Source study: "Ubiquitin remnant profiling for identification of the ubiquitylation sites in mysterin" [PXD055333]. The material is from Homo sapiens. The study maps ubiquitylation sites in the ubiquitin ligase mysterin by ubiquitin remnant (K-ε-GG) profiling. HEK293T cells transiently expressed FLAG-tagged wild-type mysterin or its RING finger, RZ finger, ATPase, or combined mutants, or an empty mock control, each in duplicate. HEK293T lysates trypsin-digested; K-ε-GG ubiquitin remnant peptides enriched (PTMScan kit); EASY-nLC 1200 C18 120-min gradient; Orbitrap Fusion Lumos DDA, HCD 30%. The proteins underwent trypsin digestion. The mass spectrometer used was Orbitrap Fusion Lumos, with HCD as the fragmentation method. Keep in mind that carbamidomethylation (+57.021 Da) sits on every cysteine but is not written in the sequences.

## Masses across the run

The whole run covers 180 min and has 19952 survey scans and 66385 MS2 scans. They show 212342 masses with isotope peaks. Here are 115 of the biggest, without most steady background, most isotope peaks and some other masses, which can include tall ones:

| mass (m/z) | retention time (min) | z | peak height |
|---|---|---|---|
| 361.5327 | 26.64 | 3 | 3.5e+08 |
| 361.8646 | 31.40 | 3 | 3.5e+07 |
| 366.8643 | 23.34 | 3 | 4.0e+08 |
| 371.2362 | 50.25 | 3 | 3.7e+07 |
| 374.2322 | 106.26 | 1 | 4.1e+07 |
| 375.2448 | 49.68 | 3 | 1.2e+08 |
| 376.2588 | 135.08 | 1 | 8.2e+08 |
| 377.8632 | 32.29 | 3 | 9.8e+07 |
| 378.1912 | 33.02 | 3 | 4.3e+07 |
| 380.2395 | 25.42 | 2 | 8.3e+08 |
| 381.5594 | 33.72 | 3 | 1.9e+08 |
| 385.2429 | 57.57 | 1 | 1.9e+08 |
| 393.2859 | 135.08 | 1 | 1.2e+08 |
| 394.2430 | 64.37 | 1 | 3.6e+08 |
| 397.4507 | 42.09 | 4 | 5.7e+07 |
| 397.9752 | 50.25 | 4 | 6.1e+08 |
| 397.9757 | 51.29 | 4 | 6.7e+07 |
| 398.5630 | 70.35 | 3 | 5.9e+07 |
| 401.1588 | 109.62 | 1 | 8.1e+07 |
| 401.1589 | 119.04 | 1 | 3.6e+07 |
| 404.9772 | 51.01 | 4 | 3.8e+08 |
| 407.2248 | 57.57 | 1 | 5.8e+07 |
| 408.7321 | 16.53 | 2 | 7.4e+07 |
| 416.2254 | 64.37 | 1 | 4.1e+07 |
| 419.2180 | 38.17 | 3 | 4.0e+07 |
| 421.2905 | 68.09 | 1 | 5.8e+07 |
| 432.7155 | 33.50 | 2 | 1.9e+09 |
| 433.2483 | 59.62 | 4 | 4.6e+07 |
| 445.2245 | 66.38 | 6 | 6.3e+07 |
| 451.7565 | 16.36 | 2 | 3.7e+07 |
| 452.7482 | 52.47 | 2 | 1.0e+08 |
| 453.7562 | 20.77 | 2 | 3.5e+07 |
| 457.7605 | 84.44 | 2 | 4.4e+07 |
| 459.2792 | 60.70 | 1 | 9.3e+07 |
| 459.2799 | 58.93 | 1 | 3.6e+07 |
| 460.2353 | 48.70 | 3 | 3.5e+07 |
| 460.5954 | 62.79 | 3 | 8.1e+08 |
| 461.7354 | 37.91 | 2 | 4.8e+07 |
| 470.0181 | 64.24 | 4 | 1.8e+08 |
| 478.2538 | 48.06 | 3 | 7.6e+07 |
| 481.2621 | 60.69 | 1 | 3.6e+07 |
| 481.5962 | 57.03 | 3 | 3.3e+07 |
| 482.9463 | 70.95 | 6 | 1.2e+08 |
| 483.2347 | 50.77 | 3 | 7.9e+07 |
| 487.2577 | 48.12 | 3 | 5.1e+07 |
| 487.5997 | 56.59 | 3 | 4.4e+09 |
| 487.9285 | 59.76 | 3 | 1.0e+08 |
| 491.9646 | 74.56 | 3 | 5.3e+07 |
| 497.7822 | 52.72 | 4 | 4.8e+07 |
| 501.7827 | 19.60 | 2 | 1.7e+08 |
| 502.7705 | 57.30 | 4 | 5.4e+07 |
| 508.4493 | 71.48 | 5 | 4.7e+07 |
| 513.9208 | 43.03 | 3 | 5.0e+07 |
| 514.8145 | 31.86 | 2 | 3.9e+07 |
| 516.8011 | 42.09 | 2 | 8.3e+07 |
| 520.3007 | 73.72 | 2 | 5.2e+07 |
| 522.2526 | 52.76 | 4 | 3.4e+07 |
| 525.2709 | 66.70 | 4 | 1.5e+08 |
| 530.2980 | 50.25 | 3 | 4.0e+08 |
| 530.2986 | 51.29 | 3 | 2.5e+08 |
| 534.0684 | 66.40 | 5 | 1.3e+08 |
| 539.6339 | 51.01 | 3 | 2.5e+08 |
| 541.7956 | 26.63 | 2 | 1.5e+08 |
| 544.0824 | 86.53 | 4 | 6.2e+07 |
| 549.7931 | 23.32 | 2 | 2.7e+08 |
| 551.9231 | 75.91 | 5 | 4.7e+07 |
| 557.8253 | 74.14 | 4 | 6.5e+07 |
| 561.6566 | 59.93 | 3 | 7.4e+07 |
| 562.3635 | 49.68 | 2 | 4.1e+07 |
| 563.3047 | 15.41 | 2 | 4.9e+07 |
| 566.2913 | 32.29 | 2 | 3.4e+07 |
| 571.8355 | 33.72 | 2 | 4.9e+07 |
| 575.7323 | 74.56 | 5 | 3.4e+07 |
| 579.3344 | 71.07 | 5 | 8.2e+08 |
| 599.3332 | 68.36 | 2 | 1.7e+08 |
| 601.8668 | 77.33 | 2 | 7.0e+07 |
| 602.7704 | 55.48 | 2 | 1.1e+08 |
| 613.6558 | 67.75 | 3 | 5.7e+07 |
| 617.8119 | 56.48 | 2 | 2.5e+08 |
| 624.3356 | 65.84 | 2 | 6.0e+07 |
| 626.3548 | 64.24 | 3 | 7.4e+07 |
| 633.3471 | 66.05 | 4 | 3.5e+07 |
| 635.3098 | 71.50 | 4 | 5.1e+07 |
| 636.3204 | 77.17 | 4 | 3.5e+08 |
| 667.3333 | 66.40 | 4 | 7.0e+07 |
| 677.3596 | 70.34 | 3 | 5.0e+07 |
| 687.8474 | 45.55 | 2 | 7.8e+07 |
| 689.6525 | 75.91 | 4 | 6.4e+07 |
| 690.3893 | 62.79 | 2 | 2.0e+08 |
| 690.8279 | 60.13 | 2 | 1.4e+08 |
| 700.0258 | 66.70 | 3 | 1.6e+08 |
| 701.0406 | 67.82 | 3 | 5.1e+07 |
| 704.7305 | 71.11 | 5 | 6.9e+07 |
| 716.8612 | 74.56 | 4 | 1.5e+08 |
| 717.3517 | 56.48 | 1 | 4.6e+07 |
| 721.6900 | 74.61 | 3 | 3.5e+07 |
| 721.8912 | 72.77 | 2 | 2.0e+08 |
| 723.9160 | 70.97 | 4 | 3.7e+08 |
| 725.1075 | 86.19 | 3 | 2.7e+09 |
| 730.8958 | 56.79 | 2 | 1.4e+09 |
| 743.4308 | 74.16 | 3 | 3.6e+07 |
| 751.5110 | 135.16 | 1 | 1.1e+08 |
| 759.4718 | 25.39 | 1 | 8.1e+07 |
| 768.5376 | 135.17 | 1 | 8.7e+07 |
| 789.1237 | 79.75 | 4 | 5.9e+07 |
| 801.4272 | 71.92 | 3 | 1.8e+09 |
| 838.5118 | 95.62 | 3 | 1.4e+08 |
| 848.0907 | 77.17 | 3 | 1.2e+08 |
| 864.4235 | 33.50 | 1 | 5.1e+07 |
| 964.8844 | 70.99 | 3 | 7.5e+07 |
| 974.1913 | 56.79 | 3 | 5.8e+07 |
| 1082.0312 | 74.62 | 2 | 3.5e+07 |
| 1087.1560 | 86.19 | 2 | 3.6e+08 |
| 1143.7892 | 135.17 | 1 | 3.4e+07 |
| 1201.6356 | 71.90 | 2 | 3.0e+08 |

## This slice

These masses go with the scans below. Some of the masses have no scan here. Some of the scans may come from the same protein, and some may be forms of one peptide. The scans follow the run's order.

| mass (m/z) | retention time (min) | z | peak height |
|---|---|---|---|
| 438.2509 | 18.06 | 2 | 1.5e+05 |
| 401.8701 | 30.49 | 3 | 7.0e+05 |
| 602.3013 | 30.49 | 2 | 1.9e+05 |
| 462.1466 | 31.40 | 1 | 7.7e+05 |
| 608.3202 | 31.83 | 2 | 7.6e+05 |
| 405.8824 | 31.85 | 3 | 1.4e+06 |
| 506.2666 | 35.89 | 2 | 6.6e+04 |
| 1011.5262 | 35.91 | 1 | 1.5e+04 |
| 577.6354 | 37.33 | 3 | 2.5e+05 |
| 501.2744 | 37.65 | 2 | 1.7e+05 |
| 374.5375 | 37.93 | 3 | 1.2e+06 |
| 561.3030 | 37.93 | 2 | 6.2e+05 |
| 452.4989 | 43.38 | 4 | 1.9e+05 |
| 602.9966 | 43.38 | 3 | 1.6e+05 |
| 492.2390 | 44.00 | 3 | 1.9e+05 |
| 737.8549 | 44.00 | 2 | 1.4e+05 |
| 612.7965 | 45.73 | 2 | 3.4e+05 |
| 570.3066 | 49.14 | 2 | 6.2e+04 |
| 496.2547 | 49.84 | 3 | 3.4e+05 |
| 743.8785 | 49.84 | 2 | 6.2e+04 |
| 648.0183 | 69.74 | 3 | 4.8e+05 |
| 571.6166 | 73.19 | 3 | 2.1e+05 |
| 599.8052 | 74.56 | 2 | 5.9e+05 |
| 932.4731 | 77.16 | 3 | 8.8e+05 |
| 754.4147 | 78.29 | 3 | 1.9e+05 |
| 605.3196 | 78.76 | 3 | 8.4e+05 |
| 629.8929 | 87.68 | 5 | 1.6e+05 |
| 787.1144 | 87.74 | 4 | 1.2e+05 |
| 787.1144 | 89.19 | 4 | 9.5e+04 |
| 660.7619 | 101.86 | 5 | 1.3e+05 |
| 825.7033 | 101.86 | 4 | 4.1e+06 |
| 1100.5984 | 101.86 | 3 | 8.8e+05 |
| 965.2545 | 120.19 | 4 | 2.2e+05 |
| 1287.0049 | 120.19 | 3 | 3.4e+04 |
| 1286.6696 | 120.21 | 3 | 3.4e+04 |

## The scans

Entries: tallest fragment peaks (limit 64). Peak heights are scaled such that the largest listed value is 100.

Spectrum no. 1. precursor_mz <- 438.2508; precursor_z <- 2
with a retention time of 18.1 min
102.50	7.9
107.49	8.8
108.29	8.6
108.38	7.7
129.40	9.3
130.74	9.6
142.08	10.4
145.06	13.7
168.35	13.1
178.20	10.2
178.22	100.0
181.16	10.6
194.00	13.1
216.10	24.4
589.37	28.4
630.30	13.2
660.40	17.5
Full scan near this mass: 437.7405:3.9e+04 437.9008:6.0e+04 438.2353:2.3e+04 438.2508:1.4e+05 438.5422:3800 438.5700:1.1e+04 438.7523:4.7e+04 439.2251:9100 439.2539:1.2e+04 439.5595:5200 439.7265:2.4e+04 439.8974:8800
Labelled peaks:
589.37  y4
660.40  y5
145.06  b2
216.10  b3
Leading candidate: SGAALSK[+114.0429]K [about even, 50%]; alternatively SGAALSKK[+114.0429] [less likely, 35%]
Too few site-determining ions to place the modification firmly.

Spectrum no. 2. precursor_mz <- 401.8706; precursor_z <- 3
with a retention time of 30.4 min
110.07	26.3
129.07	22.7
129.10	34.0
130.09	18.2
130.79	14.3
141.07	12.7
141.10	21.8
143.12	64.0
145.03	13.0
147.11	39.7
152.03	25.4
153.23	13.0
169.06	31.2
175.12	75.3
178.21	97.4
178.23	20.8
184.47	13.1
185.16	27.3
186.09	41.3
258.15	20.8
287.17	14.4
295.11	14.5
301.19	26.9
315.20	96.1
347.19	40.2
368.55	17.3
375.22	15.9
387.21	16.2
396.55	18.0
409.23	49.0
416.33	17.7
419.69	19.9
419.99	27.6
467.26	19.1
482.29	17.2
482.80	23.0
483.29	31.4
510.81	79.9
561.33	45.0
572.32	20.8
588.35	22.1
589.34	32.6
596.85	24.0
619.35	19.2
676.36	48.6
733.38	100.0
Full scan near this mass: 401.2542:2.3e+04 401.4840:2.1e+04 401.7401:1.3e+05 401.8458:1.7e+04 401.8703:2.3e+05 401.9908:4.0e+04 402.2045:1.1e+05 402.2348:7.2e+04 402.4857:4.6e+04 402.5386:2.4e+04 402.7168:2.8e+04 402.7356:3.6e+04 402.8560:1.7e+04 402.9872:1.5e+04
Labelled peaks:
147.11  y1
347.19  y3
676.36  y5
733.38  y6
186.09  b2
129.10  y1-H2O
130.09  y1-NH3
258.15  y2-H2O
169.06  b2-NH3
Leading candidate: GQDGIGSK[+114.0429]AEK [almost certain, 99%]

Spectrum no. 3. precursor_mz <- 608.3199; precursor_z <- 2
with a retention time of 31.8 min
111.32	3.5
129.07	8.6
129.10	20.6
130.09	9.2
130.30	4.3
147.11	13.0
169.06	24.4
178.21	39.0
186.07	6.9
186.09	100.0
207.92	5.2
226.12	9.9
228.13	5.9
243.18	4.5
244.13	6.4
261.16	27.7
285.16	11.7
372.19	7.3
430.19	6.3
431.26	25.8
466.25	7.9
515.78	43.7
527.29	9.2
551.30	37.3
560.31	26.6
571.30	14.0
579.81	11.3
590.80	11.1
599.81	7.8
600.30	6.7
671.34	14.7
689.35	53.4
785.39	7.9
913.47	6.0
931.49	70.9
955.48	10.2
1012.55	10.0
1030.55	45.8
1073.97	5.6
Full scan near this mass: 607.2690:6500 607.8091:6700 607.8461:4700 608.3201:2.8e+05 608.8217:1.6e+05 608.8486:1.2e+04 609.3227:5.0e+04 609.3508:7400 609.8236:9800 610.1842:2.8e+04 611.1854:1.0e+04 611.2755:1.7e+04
Labelled peaks:
147.11  y1
261.16  y2
431.26  y4
560.31  y5
689.35  y6
931.49  y7
466.25  y7++
1030.55  y8
515.78  y8++
579.81  y9++
186.09  b2
285.16  b3
527.29  b4
955.48  b8
129.10  y1-H2O
130.09  y1-NH3
244.13  y2-NH3
671.34  y6-H2O
913.47  y7-H2O
1012.55  y8-H2O
571.30  y9-NH3++
169.06  b2-NH3
599.81  precursor-NH3++
372.19  K[+114.0429]E internal
600.30  VK[+114.0429]EE internal
Leading candidate: GQVK[+114.0429]EEGINK [almost certain, 99%]

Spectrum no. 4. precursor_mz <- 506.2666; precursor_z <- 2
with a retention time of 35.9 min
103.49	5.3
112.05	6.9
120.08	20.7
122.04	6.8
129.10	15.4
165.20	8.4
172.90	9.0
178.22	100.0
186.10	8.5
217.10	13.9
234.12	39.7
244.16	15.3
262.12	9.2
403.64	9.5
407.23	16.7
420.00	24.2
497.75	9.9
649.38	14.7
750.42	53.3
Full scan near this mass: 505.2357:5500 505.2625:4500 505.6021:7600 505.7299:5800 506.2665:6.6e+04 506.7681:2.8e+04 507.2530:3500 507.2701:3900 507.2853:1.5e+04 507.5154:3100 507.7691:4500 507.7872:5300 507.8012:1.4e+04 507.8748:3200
Labelled peaks:
244.16  y2
407.23  y3
750.42  y5
262.12  b2
129.10  y1-H2O
234.12  a2
497.75  precursor-NH3++
120.08  immonium F
Leading candidate: NFTK[+114.0429]YPK [almost certain, 99%]

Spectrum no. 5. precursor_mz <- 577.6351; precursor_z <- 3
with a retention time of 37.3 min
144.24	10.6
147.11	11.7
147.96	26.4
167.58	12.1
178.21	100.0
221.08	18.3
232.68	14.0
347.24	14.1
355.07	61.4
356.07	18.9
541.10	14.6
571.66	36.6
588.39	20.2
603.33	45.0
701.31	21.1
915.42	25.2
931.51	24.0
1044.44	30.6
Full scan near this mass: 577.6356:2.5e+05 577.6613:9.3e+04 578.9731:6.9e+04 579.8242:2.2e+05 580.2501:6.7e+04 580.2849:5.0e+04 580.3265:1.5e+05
Labelled peaks:
147.11  y1
588.39  y4
931.51  y7
701.31  b7
915.42  b9
1044.44  b10
Leading candidate: KGDEVDGVDEVAK[+114.0429]KK [about even, 55%]; alternatively KGDEVDGVDEVAKK[+114.0429]K [less likely, 35%]
Too few site-determining ions to place the modification firmly.

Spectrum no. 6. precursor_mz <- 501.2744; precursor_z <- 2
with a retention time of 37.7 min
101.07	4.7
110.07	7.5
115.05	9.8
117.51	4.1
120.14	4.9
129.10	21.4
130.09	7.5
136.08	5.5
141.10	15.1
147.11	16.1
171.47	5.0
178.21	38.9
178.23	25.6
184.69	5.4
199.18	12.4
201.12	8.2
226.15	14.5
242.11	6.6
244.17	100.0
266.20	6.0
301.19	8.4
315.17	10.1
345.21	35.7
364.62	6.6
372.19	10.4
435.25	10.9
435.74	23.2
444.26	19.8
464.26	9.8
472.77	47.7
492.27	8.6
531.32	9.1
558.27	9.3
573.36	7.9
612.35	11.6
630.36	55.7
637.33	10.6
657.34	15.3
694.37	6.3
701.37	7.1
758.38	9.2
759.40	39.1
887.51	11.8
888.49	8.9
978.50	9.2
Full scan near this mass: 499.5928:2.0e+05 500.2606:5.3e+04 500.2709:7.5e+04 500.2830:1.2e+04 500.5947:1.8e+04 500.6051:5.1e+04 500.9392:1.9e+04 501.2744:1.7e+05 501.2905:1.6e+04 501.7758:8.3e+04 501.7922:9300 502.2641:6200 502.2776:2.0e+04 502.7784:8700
Labelled peaks:
147.11  y1
244.17  y2
345.21  y3
630.36  y5
759.40  y6
372.19  b2
558.27  b3
657.34  b4
758.38  b5
129.10  y1-H2O
130.09  y1-NH3
226.15  y2-H2O
612.35  y5-H2O
492.27  precursor-H2O++
201.12  VT internal
Leading candidate: K[+114.0429]EWVTPK [almost certain, 99%]

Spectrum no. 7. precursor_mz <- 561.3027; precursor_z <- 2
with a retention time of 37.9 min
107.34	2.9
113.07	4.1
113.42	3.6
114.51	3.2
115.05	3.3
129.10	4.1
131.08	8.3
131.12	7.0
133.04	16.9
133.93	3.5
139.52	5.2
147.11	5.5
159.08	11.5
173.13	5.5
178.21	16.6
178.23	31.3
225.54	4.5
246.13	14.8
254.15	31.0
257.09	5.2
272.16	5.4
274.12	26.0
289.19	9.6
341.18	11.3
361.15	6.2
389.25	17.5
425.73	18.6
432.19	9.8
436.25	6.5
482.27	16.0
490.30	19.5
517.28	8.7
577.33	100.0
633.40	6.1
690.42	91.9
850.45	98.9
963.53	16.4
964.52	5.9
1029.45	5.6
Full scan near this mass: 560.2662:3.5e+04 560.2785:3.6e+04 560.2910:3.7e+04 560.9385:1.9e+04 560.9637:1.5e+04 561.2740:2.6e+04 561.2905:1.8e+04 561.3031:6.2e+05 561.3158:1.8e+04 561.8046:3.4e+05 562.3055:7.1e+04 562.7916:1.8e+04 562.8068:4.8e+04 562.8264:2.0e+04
Labelled peaks:
147.11  y1
389.25  y2
490.30  y3
577.33  y4
690.42  y5
850.45  y6
425.73  y6++
963.53  y7
482.27  y7++
159.08  b2
272.16  b3
432.19  b4
129.10  y1-H2O
254.15  b3-H2O
131.08  a2
246.13  LC-CO internal
274.12  LC internal
361.15  SLC internal
133.04  immonium C(cam)
Leading candidate: ASLCISTK[+114.0429]K [almost certain, 98%]

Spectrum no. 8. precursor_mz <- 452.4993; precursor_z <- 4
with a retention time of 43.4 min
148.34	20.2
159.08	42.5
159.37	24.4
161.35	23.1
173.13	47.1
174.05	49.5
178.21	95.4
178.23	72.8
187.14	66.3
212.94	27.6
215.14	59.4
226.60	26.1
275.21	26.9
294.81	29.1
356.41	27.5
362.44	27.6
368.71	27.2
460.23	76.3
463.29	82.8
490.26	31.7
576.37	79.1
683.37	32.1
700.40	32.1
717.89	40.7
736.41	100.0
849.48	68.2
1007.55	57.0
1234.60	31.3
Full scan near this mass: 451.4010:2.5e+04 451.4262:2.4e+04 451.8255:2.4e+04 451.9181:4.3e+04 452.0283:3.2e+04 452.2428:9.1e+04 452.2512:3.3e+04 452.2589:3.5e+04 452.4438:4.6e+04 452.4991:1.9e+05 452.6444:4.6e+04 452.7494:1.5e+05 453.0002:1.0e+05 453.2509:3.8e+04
Labelled peaks:
275.21  y2
463.29  y4
576.37  y5
736.41  y6
368.71  y6++
849.48  y7
1007.55  y9
717.89  y12++
215.14  b2
187.14  a2
159.08  TG internal
Leading candidate: LTGTANK[+114.0429]ASLCISTKK [almost certain, 99%]

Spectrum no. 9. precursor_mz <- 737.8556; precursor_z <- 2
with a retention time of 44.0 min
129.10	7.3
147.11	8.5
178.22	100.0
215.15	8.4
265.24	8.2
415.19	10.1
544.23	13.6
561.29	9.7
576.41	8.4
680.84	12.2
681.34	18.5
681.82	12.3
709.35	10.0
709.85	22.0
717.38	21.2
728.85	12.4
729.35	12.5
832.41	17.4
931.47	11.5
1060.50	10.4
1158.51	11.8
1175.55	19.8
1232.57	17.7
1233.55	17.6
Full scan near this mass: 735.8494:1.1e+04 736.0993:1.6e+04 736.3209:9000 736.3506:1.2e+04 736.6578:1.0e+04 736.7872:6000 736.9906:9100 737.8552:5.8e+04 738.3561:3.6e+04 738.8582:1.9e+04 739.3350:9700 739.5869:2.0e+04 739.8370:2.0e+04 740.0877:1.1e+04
Labelled peaks:
147.11  y1
561.29  y5
717.38  y7
832.41  y8
931.47  y9
1060.50  y10
1175.55  y11
1232.57  y12
415.19  b3
544.23  b4
129.10  y1-H2O
215.15  a1
728.85  precursor-H2O++
729.35  precursor-NH3++
Leading candidate: K[+114.0429]GDEVDGVDEVAK [almost certain, 99%]

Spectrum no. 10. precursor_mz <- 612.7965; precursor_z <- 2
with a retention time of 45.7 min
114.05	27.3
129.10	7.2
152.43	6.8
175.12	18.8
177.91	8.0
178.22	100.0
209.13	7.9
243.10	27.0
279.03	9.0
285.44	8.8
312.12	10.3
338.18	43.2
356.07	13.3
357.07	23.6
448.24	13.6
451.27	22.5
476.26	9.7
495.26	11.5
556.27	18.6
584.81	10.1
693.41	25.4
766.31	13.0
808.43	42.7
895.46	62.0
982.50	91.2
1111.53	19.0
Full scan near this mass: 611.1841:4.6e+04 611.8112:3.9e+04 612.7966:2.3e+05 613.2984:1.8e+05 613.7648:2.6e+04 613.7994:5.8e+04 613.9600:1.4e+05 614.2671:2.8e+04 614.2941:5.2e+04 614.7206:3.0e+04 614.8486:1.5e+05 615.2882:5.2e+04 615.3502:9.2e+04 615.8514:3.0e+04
Labelled peaks:
175.12  y1
338.18  y2
451.27  y3
693.41  y4
808.43  y5
895.46  y6
448.24  y6++
982.50  y7
1111.53  y8
556.27  y8++
114.05  b1
243.10  b2
312.12  b3-H2O
Leading candidate: [+42.0106]-AESSDK[+114.0429]LYR [almost certain, 99%]

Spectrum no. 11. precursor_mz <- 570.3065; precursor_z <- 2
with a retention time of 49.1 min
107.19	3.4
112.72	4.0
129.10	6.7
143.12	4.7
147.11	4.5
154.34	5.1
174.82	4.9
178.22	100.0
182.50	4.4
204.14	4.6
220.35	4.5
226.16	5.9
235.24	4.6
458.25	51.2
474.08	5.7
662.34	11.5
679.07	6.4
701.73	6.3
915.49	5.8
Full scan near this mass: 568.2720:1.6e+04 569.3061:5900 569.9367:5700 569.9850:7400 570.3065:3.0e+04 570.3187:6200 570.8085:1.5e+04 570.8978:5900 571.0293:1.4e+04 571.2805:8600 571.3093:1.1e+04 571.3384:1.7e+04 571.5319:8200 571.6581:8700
Labelled peaks:
147.11  y1
204.14  y2
662.34  y5
915.49  y8
458.25  y8++
129.10  y1-H2O
Leading candidate: [-17.0265]-QLPGVK[+114.0429]SEGK [highly likely, 90%]

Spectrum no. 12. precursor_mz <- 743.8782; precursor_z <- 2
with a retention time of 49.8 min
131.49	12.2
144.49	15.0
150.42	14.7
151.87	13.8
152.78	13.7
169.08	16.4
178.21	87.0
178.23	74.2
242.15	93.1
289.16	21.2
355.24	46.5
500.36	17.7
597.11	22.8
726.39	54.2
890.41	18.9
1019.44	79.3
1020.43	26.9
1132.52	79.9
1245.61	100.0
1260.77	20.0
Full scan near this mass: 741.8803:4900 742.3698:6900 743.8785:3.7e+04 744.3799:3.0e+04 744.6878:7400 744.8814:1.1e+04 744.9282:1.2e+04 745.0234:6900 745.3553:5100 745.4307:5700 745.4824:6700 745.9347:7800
Labelled peaks:
289.16  y2
890.41  y6
1019.44  y7
1132.52  y8
1245.61  y9
242.15  b2
355.24  b3
Leading candidate: LQLLEDDK[+114.0429]ENR [almost certain, 99%]

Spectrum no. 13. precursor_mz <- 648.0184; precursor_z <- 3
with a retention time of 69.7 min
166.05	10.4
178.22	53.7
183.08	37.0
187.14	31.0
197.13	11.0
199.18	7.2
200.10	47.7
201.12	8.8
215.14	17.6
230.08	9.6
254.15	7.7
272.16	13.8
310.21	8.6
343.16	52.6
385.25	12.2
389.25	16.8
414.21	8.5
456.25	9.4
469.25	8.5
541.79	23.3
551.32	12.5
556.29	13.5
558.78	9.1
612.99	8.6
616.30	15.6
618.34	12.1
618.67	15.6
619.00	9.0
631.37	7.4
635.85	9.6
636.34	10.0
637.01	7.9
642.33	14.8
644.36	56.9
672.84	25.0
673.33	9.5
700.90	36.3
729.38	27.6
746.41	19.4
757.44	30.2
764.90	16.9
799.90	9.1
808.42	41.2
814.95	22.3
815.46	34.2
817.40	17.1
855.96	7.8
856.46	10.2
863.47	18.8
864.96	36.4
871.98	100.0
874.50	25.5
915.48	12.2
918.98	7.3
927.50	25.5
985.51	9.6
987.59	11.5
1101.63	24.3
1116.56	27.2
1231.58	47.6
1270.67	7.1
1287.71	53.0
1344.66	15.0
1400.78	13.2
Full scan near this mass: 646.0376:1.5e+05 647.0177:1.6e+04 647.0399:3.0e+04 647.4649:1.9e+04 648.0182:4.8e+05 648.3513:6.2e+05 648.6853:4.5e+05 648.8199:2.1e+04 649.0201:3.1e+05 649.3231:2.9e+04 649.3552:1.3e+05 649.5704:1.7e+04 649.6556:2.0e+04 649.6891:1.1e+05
Labelled peaks:
389.25  y2
746.41  y5
874.50  y6
987.59  y7
1101.63  y8
551.32  y8++
1287.71  y9
644.36  y9++
1400.78  y10
700.90  y10++
757.44  y11++
814.95  y12++
871.98  y13++
200.10  b2
729.38  y5-NH3
1270.67  y9-NH3
635.85  y9-NH3++
863.47  y13-NH3++
927.50  y14-NH3++
183.08  b2-NH3
230.08  ND internal
343.16  NDL internal
414.21  IWN internal
456.25  NDLI internal
815.46  y12++ iso1
Leading candidate: AQNDLIWNIKDELKK[+114.0429] [about even, 60%]; alternatively AQNDLIWNIKDELK[+114.0429]K [less likely, 35%]
Too few site-determining ions to place the modification firmly.

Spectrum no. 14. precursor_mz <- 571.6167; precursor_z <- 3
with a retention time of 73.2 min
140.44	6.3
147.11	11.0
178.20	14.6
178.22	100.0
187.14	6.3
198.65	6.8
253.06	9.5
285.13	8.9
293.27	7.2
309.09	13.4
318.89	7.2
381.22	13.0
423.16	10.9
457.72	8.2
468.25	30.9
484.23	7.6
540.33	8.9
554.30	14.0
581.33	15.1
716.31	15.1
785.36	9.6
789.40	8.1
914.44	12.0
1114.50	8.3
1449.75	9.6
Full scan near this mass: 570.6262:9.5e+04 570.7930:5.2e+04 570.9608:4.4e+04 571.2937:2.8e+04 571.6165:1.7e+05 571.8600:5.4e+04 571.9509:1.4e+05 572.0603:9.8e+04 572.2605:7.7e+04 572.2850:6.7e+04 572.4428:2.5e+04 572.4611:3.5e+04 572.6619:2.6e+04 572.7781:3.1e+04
Labelled peaks: no ion series assigned
Leading candidate: no peptide assigned

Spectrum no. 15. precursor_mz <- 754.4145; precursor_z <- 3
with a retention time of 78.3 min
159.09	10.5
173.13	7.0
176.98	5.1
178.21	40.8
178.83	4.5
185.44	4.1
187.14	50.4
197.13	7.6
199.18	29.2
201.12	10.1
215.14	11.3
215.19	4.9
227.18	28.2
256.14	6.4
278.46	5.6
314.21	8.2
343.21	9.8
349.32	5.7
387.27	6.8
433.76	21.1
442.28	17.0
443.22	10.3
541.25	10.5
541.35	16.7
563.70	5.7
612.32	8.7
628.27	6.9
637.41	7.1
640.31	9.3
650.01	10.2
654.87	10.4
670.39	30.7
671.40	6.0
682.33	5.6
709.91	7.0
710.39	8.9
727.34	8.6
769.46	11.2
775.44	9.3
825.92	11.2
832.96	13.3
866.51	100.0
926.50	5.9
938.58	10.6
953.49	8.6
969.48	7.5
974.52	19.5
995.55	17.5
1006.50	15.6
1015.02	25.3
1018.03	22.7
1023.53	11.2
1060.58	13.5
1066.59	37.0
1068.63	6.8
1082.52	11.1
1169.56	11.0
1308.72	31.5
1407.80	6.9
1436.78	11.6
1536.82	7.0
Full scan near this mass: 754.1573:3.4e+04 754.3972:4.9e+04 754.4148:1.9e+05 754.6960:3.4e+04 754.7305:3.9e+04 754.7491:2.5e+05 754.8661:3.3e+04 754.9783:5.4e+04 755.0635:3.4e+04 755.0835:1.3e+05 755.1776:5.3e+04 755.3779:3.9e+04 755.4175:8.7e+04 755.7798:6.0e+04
Labelled peaks:
343.21  y3
442.28  y4
541.35  y5
670.39  y6
769.46  y7
866.51  y8
433.76  y8++
995.55  y9
1066.59  y10
1308.72  y11
654.87  y11++
1407.80  y12
832.96  y15++
974.52  y17++
650.01  y17+++
1018.03  y18++
227.18  b2
314.21  b3
199.18  a2
173.13  LS-CO internal
197.13  PV internal
201.12  LS internal
443.22  K[+114.0429]AE internal
640.31  PWGAEV internal
159.09  immonium W
Leading candidate: ILSPWGAEVK[+114.0429]AEPVEVVAPR [almost certain, 99%]

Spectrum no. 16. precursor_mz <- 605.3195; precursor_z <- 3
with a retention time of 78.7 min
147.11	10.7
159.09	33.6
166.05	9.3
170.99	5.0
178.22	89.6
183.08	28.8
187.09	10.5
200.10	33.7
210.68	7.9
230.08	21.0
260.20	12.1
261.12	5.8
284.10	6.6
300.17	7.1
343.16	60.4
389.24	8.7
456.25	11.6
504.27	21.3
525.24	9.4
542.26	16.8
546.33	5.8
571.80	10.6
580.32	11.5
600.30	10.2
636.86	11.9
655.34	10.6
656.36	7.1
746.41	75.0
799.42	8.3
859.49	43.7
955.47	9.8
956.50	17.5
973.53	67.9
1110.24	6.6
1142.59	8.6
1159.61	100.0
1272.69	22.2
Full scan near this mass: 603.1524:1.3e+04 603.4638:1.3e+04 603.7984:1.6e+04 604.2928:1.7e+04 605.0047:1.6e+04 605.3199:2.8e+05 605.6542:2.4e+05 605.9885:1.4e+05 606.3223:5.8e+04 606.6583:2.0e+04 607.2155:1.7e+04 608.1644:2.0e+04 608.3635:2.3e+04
Labelled peaks:
147.11  y1
260.20  y2
389.24  y3
504.27  y4
746.41  y5
859.49  y6
973.53  y7
1159.61  y8
580.32  y8++
1272.69  y9
636.86  y9++
200.10  b2
542.26  b5
655.34  b6
955.47  b8
956.50  y7-NH3
1142.59  y8-NH3
571.80  y8-NH3++
799.42  y12-NH3++
183.08  b2-NH3
525.24  b5-NH3
230.08  ND internal
300.17  IW internal
343.16  NDL internal
456.25  NDLI internal
600.30  IK[+114.0429]DE internal
656.36  WNIK[+114.0429] internal
159.09  immonium W
Leading candidate: AQNDLIWNIK[+114.0429]DELK [almost certain, 99%]

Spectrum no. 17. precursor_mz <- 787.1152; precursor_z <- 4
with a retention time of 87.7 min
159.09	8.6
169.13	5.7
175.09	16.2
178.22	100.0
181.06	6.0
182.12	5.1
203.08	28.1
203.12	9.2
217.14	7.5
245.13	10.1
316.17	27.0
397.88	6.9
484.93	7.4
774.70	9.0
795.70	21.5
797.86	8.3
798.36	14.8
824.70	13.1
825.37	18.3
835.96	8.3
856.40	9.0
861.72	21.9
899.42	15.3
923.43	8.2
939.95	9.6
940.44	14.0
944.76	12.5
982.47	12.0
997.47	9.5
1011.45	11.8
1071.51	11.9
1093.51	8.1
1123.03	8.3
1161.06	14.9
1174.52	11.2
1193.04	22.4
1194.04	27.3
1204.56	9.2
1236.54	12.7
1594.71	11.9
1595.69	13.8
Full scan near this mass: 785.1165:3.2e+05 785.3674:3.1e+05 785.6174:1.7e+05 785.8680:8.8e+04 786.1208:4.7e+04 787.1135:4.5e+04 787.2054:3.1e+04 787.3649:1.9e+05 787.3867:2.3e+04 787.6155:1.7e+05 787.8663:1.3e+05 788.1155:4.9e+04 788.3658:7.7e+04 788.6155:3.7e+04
Labelled peaks:
1011.45  y7
1174.52  y8
1594.71  y11
797.86  y11++
939.95  y14++
997.47  y15++
1193.04  y18++
795.70  y18+++
1236.54  y19++
824.70  y19+++
203.08  b2
316.17  b3
1204.56  y19-CH4SO++
175.09  a2
159.09  immonium W
798.36  y11++ iso1
Leading candidate: MAIMVQSPM[+15.9949]FDGKVPHWYHFSCFWK [highly likely, 85%]

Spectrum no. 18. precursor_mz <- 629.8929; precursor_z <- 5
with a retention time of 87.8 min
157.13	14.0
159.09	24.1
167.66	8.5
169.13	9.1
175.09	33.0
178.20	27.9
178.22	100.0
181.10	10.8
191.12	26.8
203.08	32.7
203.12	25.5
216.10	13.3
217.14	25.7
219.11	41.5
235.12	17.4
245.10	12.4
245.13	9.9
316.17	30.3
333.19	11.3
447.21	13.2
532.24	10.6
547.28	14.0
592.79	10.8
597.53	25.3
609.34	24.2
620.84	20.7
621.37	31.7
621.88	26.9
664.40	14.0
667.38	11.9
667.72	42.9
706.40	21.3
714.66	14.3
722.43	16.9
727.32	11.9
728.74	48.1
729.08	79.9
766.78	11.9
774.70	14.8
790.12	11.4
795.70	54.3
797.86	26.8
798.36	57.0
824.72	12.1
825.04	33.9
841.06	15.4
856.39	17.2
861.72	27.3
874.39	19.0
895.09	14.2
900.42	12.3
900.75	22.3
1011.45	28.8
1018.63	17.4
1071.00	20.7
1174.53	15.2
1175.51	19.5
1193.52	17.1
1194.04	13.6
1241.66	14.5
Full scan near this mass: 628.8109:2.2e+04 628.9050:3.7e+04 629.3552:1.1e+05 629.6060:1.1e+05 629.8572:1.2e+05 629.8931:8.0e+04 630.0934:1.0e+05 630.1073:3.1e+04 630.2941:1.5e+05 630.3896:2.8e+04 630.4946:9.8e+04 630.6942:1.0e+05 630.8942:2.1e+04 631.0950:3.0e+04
The same neutral mass as scan 17, at another charge and at about the same time. Recurring here: scan 17's b2, b3, y7, y8, y11++, y18+++ and y19+++.
Labelled peaks:
333.19  y2
727.32  y5
874.39  y6
1011.45  y7
1174.53  y8
797.86  y11++
532.24  y11+++
1071.00  y16++
795.70  y18+++
824.72  y19+++
900.42  y21+++
203.08  b2
316.17  b3
447.21  b4
856.39  y6-H2O
175.09  a2
159.09  immonium W
Leading candidate: MAIMVQSPM[+15.9949]FDGKVPHWYHFSCFWK [highly likely, 90%]; alternatively MAIM[+15.9949]VQSPMFDGKVPHWYHFSCFWK [less likely, 5%]
Too few site-determining ions to place the modification firmly.

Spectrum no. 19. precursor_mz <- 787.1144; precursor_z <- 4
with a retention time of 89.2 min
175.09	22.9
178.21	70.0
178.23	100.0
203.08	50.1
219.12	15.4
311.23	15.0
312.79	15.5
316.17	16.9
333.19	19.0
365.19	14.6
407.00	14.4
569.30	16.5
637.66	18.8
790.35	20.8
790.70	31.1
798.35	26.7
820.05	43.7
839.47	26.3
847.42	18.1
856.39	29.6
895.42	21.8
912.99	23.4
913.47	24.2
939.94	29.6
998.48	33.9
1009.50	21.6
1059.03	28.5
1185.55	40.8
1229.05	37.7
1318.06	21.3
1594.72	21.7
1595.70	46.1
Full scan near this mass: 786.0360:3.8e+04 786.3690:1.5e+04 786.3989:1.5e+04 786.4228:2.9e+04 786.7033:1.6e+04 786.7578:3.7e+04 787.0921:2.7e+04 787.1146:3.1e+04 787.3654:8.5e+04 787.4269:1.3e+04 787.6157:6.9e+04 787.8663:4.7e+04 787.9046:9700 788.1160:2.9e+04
Labelled peaks:
333.19  y2
1594.72  y11
939.94  y14++
203.08  b2
316.17  b3
856.39  y6-H2O
175.09  a2
Leading candidate: MAIMVQSPM[+15.9949]FDGKVPHWYHFSCFWK [less likely, 30%]; alternatively MAIM[+15.9949]VQSPMFDGKVPHWYHFSCFWK [less likely, 30%]
Too few site-determining ions to place the modification firmly.

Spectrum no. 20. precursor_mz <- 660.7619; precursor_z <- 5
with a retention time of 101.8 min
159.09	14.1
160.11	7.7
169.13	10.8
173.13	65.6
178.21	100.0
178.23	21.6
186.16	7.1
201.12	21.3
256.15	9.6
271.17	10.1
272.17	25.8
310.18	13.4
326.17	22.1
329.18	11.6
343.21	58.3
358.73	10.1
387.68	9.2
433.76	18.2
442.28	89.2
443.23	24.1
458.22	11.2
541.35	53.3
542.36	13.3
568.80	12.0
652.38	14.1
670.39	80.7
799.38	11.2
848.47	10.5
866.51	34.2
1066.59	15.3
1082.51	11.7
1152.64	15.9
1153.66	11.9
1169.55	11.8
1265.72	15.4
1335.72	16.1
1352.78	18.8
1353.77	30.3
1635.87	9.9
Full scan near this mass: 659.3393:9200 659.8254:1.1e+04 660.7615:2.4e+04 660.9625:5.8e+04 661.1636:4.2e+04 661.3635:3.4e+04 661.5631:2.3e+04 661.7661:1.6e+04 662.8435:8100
Compared with scan 15, this peptide measures about 1038.55 Da heavier. Shared peaks include scan 15's y3, y4, y5, y6, y8, y8++ and y10. Shifted by that mass: that scan's b2 to 1265.72 (b11 here).
Labelled peaks:
272.17  y2
343.21  y3
442.28  y4
541.35  y5
271.17  y5++
670.39  y6
866.51  y8
433.76  y8++
1066.59  y10
201.12  b2
329.18  b3
458.22  b4
1152.64  b10
1265.72  b11
1635.87  b14
652.38  y6-H2O
1335.72  b12-NH3
173.13  a2
326.17  EPV internal
443.23  K[+114.0429]AE internal
159.09  immonium W
Leading candidate: SLQELFLAHILSPWGAEVK[+114.0429]AEPVEVVAPR [almost certain, 99%]

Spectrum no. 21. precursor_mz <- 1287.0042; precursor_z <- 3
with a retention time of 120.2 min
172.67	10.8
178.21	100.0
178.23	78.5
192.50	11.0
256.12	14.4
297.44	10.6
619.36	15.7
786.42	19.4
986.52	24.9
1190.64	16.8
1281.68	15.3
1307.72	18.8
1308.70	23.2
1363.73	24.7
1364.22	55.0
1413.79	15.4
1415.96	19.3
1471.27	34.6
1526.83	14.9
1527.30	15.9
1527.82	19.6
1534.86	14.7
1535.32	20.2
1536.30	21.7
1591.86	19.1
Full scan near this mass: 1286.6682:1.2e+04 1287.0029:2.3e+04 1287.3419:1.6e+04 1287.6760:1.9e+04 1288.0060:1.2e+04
Labelled peaks:
786.42  y7
986.52  y9
1307.72  y12
1190.64  y20++
1363.73  y24++
1527.82  b27-H2O++
1364.22  y24++ iso1
Leading candidate: VVSEDFLQDVSASTK[+114.0429]SLQELFLAHILSPWGAEVK as its M+1 isotope [about even, 60%]

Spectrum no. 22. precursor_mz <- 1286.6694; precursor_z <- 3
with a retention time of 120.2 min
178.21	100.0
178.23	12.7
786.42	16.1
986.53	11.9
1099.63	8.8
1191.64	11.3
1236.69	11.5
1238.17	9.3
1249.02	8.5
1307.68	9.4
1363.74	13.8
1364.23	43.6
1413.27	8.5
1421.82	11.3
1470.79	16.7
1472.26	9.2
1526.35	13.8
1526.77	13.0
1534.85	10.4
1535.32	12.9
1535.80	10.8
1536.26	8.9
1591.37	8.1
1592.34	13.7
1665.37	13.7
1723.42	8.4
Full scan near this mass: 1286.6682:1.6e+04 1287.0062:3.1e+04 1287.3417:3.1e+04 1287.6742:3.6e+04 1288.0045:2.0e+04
Labelled peaks:
786.42  y7
986.53  y9
1099.63  y10
1236.69  y11
1363.74  y24++
1413.27  y25++
1470.79  y26++
1591.37  y28++
1364.23  y24++ iso1
Leading candidate: VVSEDFLQDVSASTK[+114.0429]SLQELFLAHILSPWGAEVK [about even, 60%]

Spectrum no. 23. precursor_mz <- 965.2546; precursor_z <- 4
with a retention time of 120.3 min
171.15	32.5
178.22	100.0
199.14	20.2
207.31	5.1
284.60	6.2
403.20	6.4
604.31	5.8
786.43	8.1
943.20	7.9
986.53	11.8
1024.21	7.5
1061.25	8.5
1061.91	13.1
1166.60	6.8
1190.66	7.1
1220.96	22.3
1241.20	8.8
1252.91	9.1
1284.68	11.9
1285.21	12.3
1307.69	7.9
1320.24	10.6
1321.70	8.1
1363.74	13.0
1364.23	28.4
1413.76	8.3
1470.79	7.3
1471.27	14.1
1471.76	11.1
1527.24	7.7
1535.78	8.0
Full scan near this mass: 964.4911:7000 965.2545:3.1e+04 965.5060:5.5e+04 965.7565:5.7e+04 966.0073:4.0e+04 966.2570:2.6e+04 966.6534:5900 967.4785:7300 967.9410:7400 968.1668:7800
Labelled peaks:
786.43  y7
986.53  y9
1307.69  y12
1190.66  y20++
1241.20  y21++
1284.68  y22++
1320.24  y23++
1363.74  y24++
1470.79  y26++
1061.25  y28+++
199.14  b2
171.15  a2
1364.23  y24++ iso1
Leading candidate: VVSEDFLQDVSASTK[+114.0429]SLQELFLAHILSPWGAEVK [highly likely, 90%]

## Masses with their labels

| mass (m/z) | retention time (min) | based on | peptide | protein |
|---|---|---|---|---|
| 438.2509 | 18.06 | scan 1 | SGAALSK[+114.0429]K (site uncertain) | PARP1 |
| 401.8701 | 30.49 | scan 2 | GQDGIGSK[+114.0429]AEK | PARP1 |
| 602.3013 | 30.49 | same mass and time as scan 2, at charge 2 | GQDGIGSK[+114.0429]AEK | PARP1 |
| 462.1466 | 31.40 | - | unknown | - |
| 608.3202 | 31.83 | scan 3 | GQVK[+114.0429]EEGINK | PARP1 |
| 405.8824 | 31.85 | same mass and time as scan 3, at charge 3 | GQVK[+114.0429]EEGINK | PARP1 |
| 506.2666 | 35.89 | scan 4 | NFTK[+114.0429]YPK | PARP1 |
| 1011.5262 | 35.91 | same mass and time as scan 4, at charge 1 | NFTK[+114.0429]YPK | PARP1 |
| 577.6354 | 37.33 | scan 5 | KGDEVDGVDEVAK[+114.0429]KK (site uncertain) | PARP1 |
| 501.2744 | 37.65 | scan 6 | K[+114.0429]EWVTPK | PARP1 |
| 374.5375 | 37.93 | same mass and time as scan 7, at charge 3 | ASLCISTK[+114.0429]K | PARP1 |
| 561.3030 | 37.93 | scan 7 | ASLCISTK[+114.0429]K | PARP1 |
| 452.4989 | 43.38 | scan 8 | LTGTANK[+114.0429]ASLCISTKK | PARP1 |
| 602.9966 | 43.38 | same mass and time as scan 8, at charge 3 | LTGTANK[+114.0429]ASLCISTKK | PARP1 |
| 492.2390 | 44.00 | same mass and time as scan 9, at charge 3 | K[+114.0429]GDEVDGVDEVAK | PARP1 |
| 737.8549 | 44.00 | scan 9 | K[+114.0429]GDEVDGVDEVAK | PARP1 |
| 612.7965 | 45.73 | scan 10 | [+42.0106]-AESSDK[+114.0429]LYR | PARP1 |
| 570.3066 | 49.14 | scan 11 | [-17.0265]-QLPGVK[+114.0429]SEGK | PARP1 |
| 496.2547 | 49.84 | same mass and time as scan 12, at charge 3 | LQLLEDDK[+114.0429]ENR | PARP1 |
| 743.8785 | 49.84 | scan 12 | LQLLEDDK[+114.0429]ENR | PARP1 |
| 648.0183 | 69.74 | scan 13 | AQNDLIWNIKDELKK[+114.0429] (site uncertain) | PARP1 |
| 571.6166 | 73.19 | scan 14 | unknown | - |
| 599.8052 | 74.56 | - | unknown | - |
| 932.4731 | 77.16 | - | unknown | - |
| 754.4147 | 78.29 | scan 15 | ILSPWGAEVK[+114.0429]AEPVEVVAPR | PARP1 |
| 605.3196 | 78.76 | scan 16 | AQNDLIWNIK[+114.0429]DELK | PARP1 |
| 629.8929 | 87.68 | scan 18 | MAIMVQSPM[+15.9949]FDGKVPHWYHFSCFWK (site uncertain) | PARP1 |
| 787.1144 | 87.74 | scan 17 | MAIMVQSPM[+15.9949]FDGKVPHWYHFSCFWK | PARP1 |
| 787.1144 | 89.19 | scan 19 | MAIMVQSPM[+15.9949]FDGKVPHWYHFSCFWK (only a guess) | PARP1, if the peptide is right |
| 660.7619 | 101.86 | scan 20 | SLQELFLAHILSPWGAEVK[+114.0429]AEPVEVVAPR | PARP1 |
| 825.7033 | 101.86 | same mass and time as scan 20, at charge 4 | SLQELFLAHILSPWGAEVK[+114.0429]AEPVEVVAPR | PARP1 |
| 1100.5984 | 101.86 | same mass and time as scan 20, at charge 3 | SLQELFLAHILSPWGAEVK[+114.0429]AEPVEVVAPR | PARP1 |
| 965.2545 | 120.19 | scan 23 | VVSEDFLQDVSASTK[+114.0429]SLQELFLAHILSPWGAEVK | PARP1 |
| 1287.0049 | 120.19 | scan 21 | VVSEDFLQDVSASTK[+114.0429]SLQELFLAHILSPWGAEVK as its M+1 isotope (uncertain) | PARP1, if the peptide is right |
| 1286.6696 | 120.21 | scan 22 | VVSEDFLQDVSASTK[+114.0429]SLQELFLAHILSPWGAEVK (uncertain) | PARP1, if the peptide is right |

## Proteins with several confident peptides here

- Scans 1, 2, 3, 4, 5, 6, 7, 8, 9, 10, 11, 12, 13, 15, 16, 17, 18, 20 and 23: 18 peptides of Poly [ADP-ribose] polymerase 1 (PARP1, P09874). These scans cover residues 2-10, 35-59, 98-108, 198-207, 209-223, 240-254, 331-337, 419-434, 453-496, 499-506, 509-518, 572-582 and 630-636 of its 1014 residues. Scans 19, 21 and 22 may belong here too.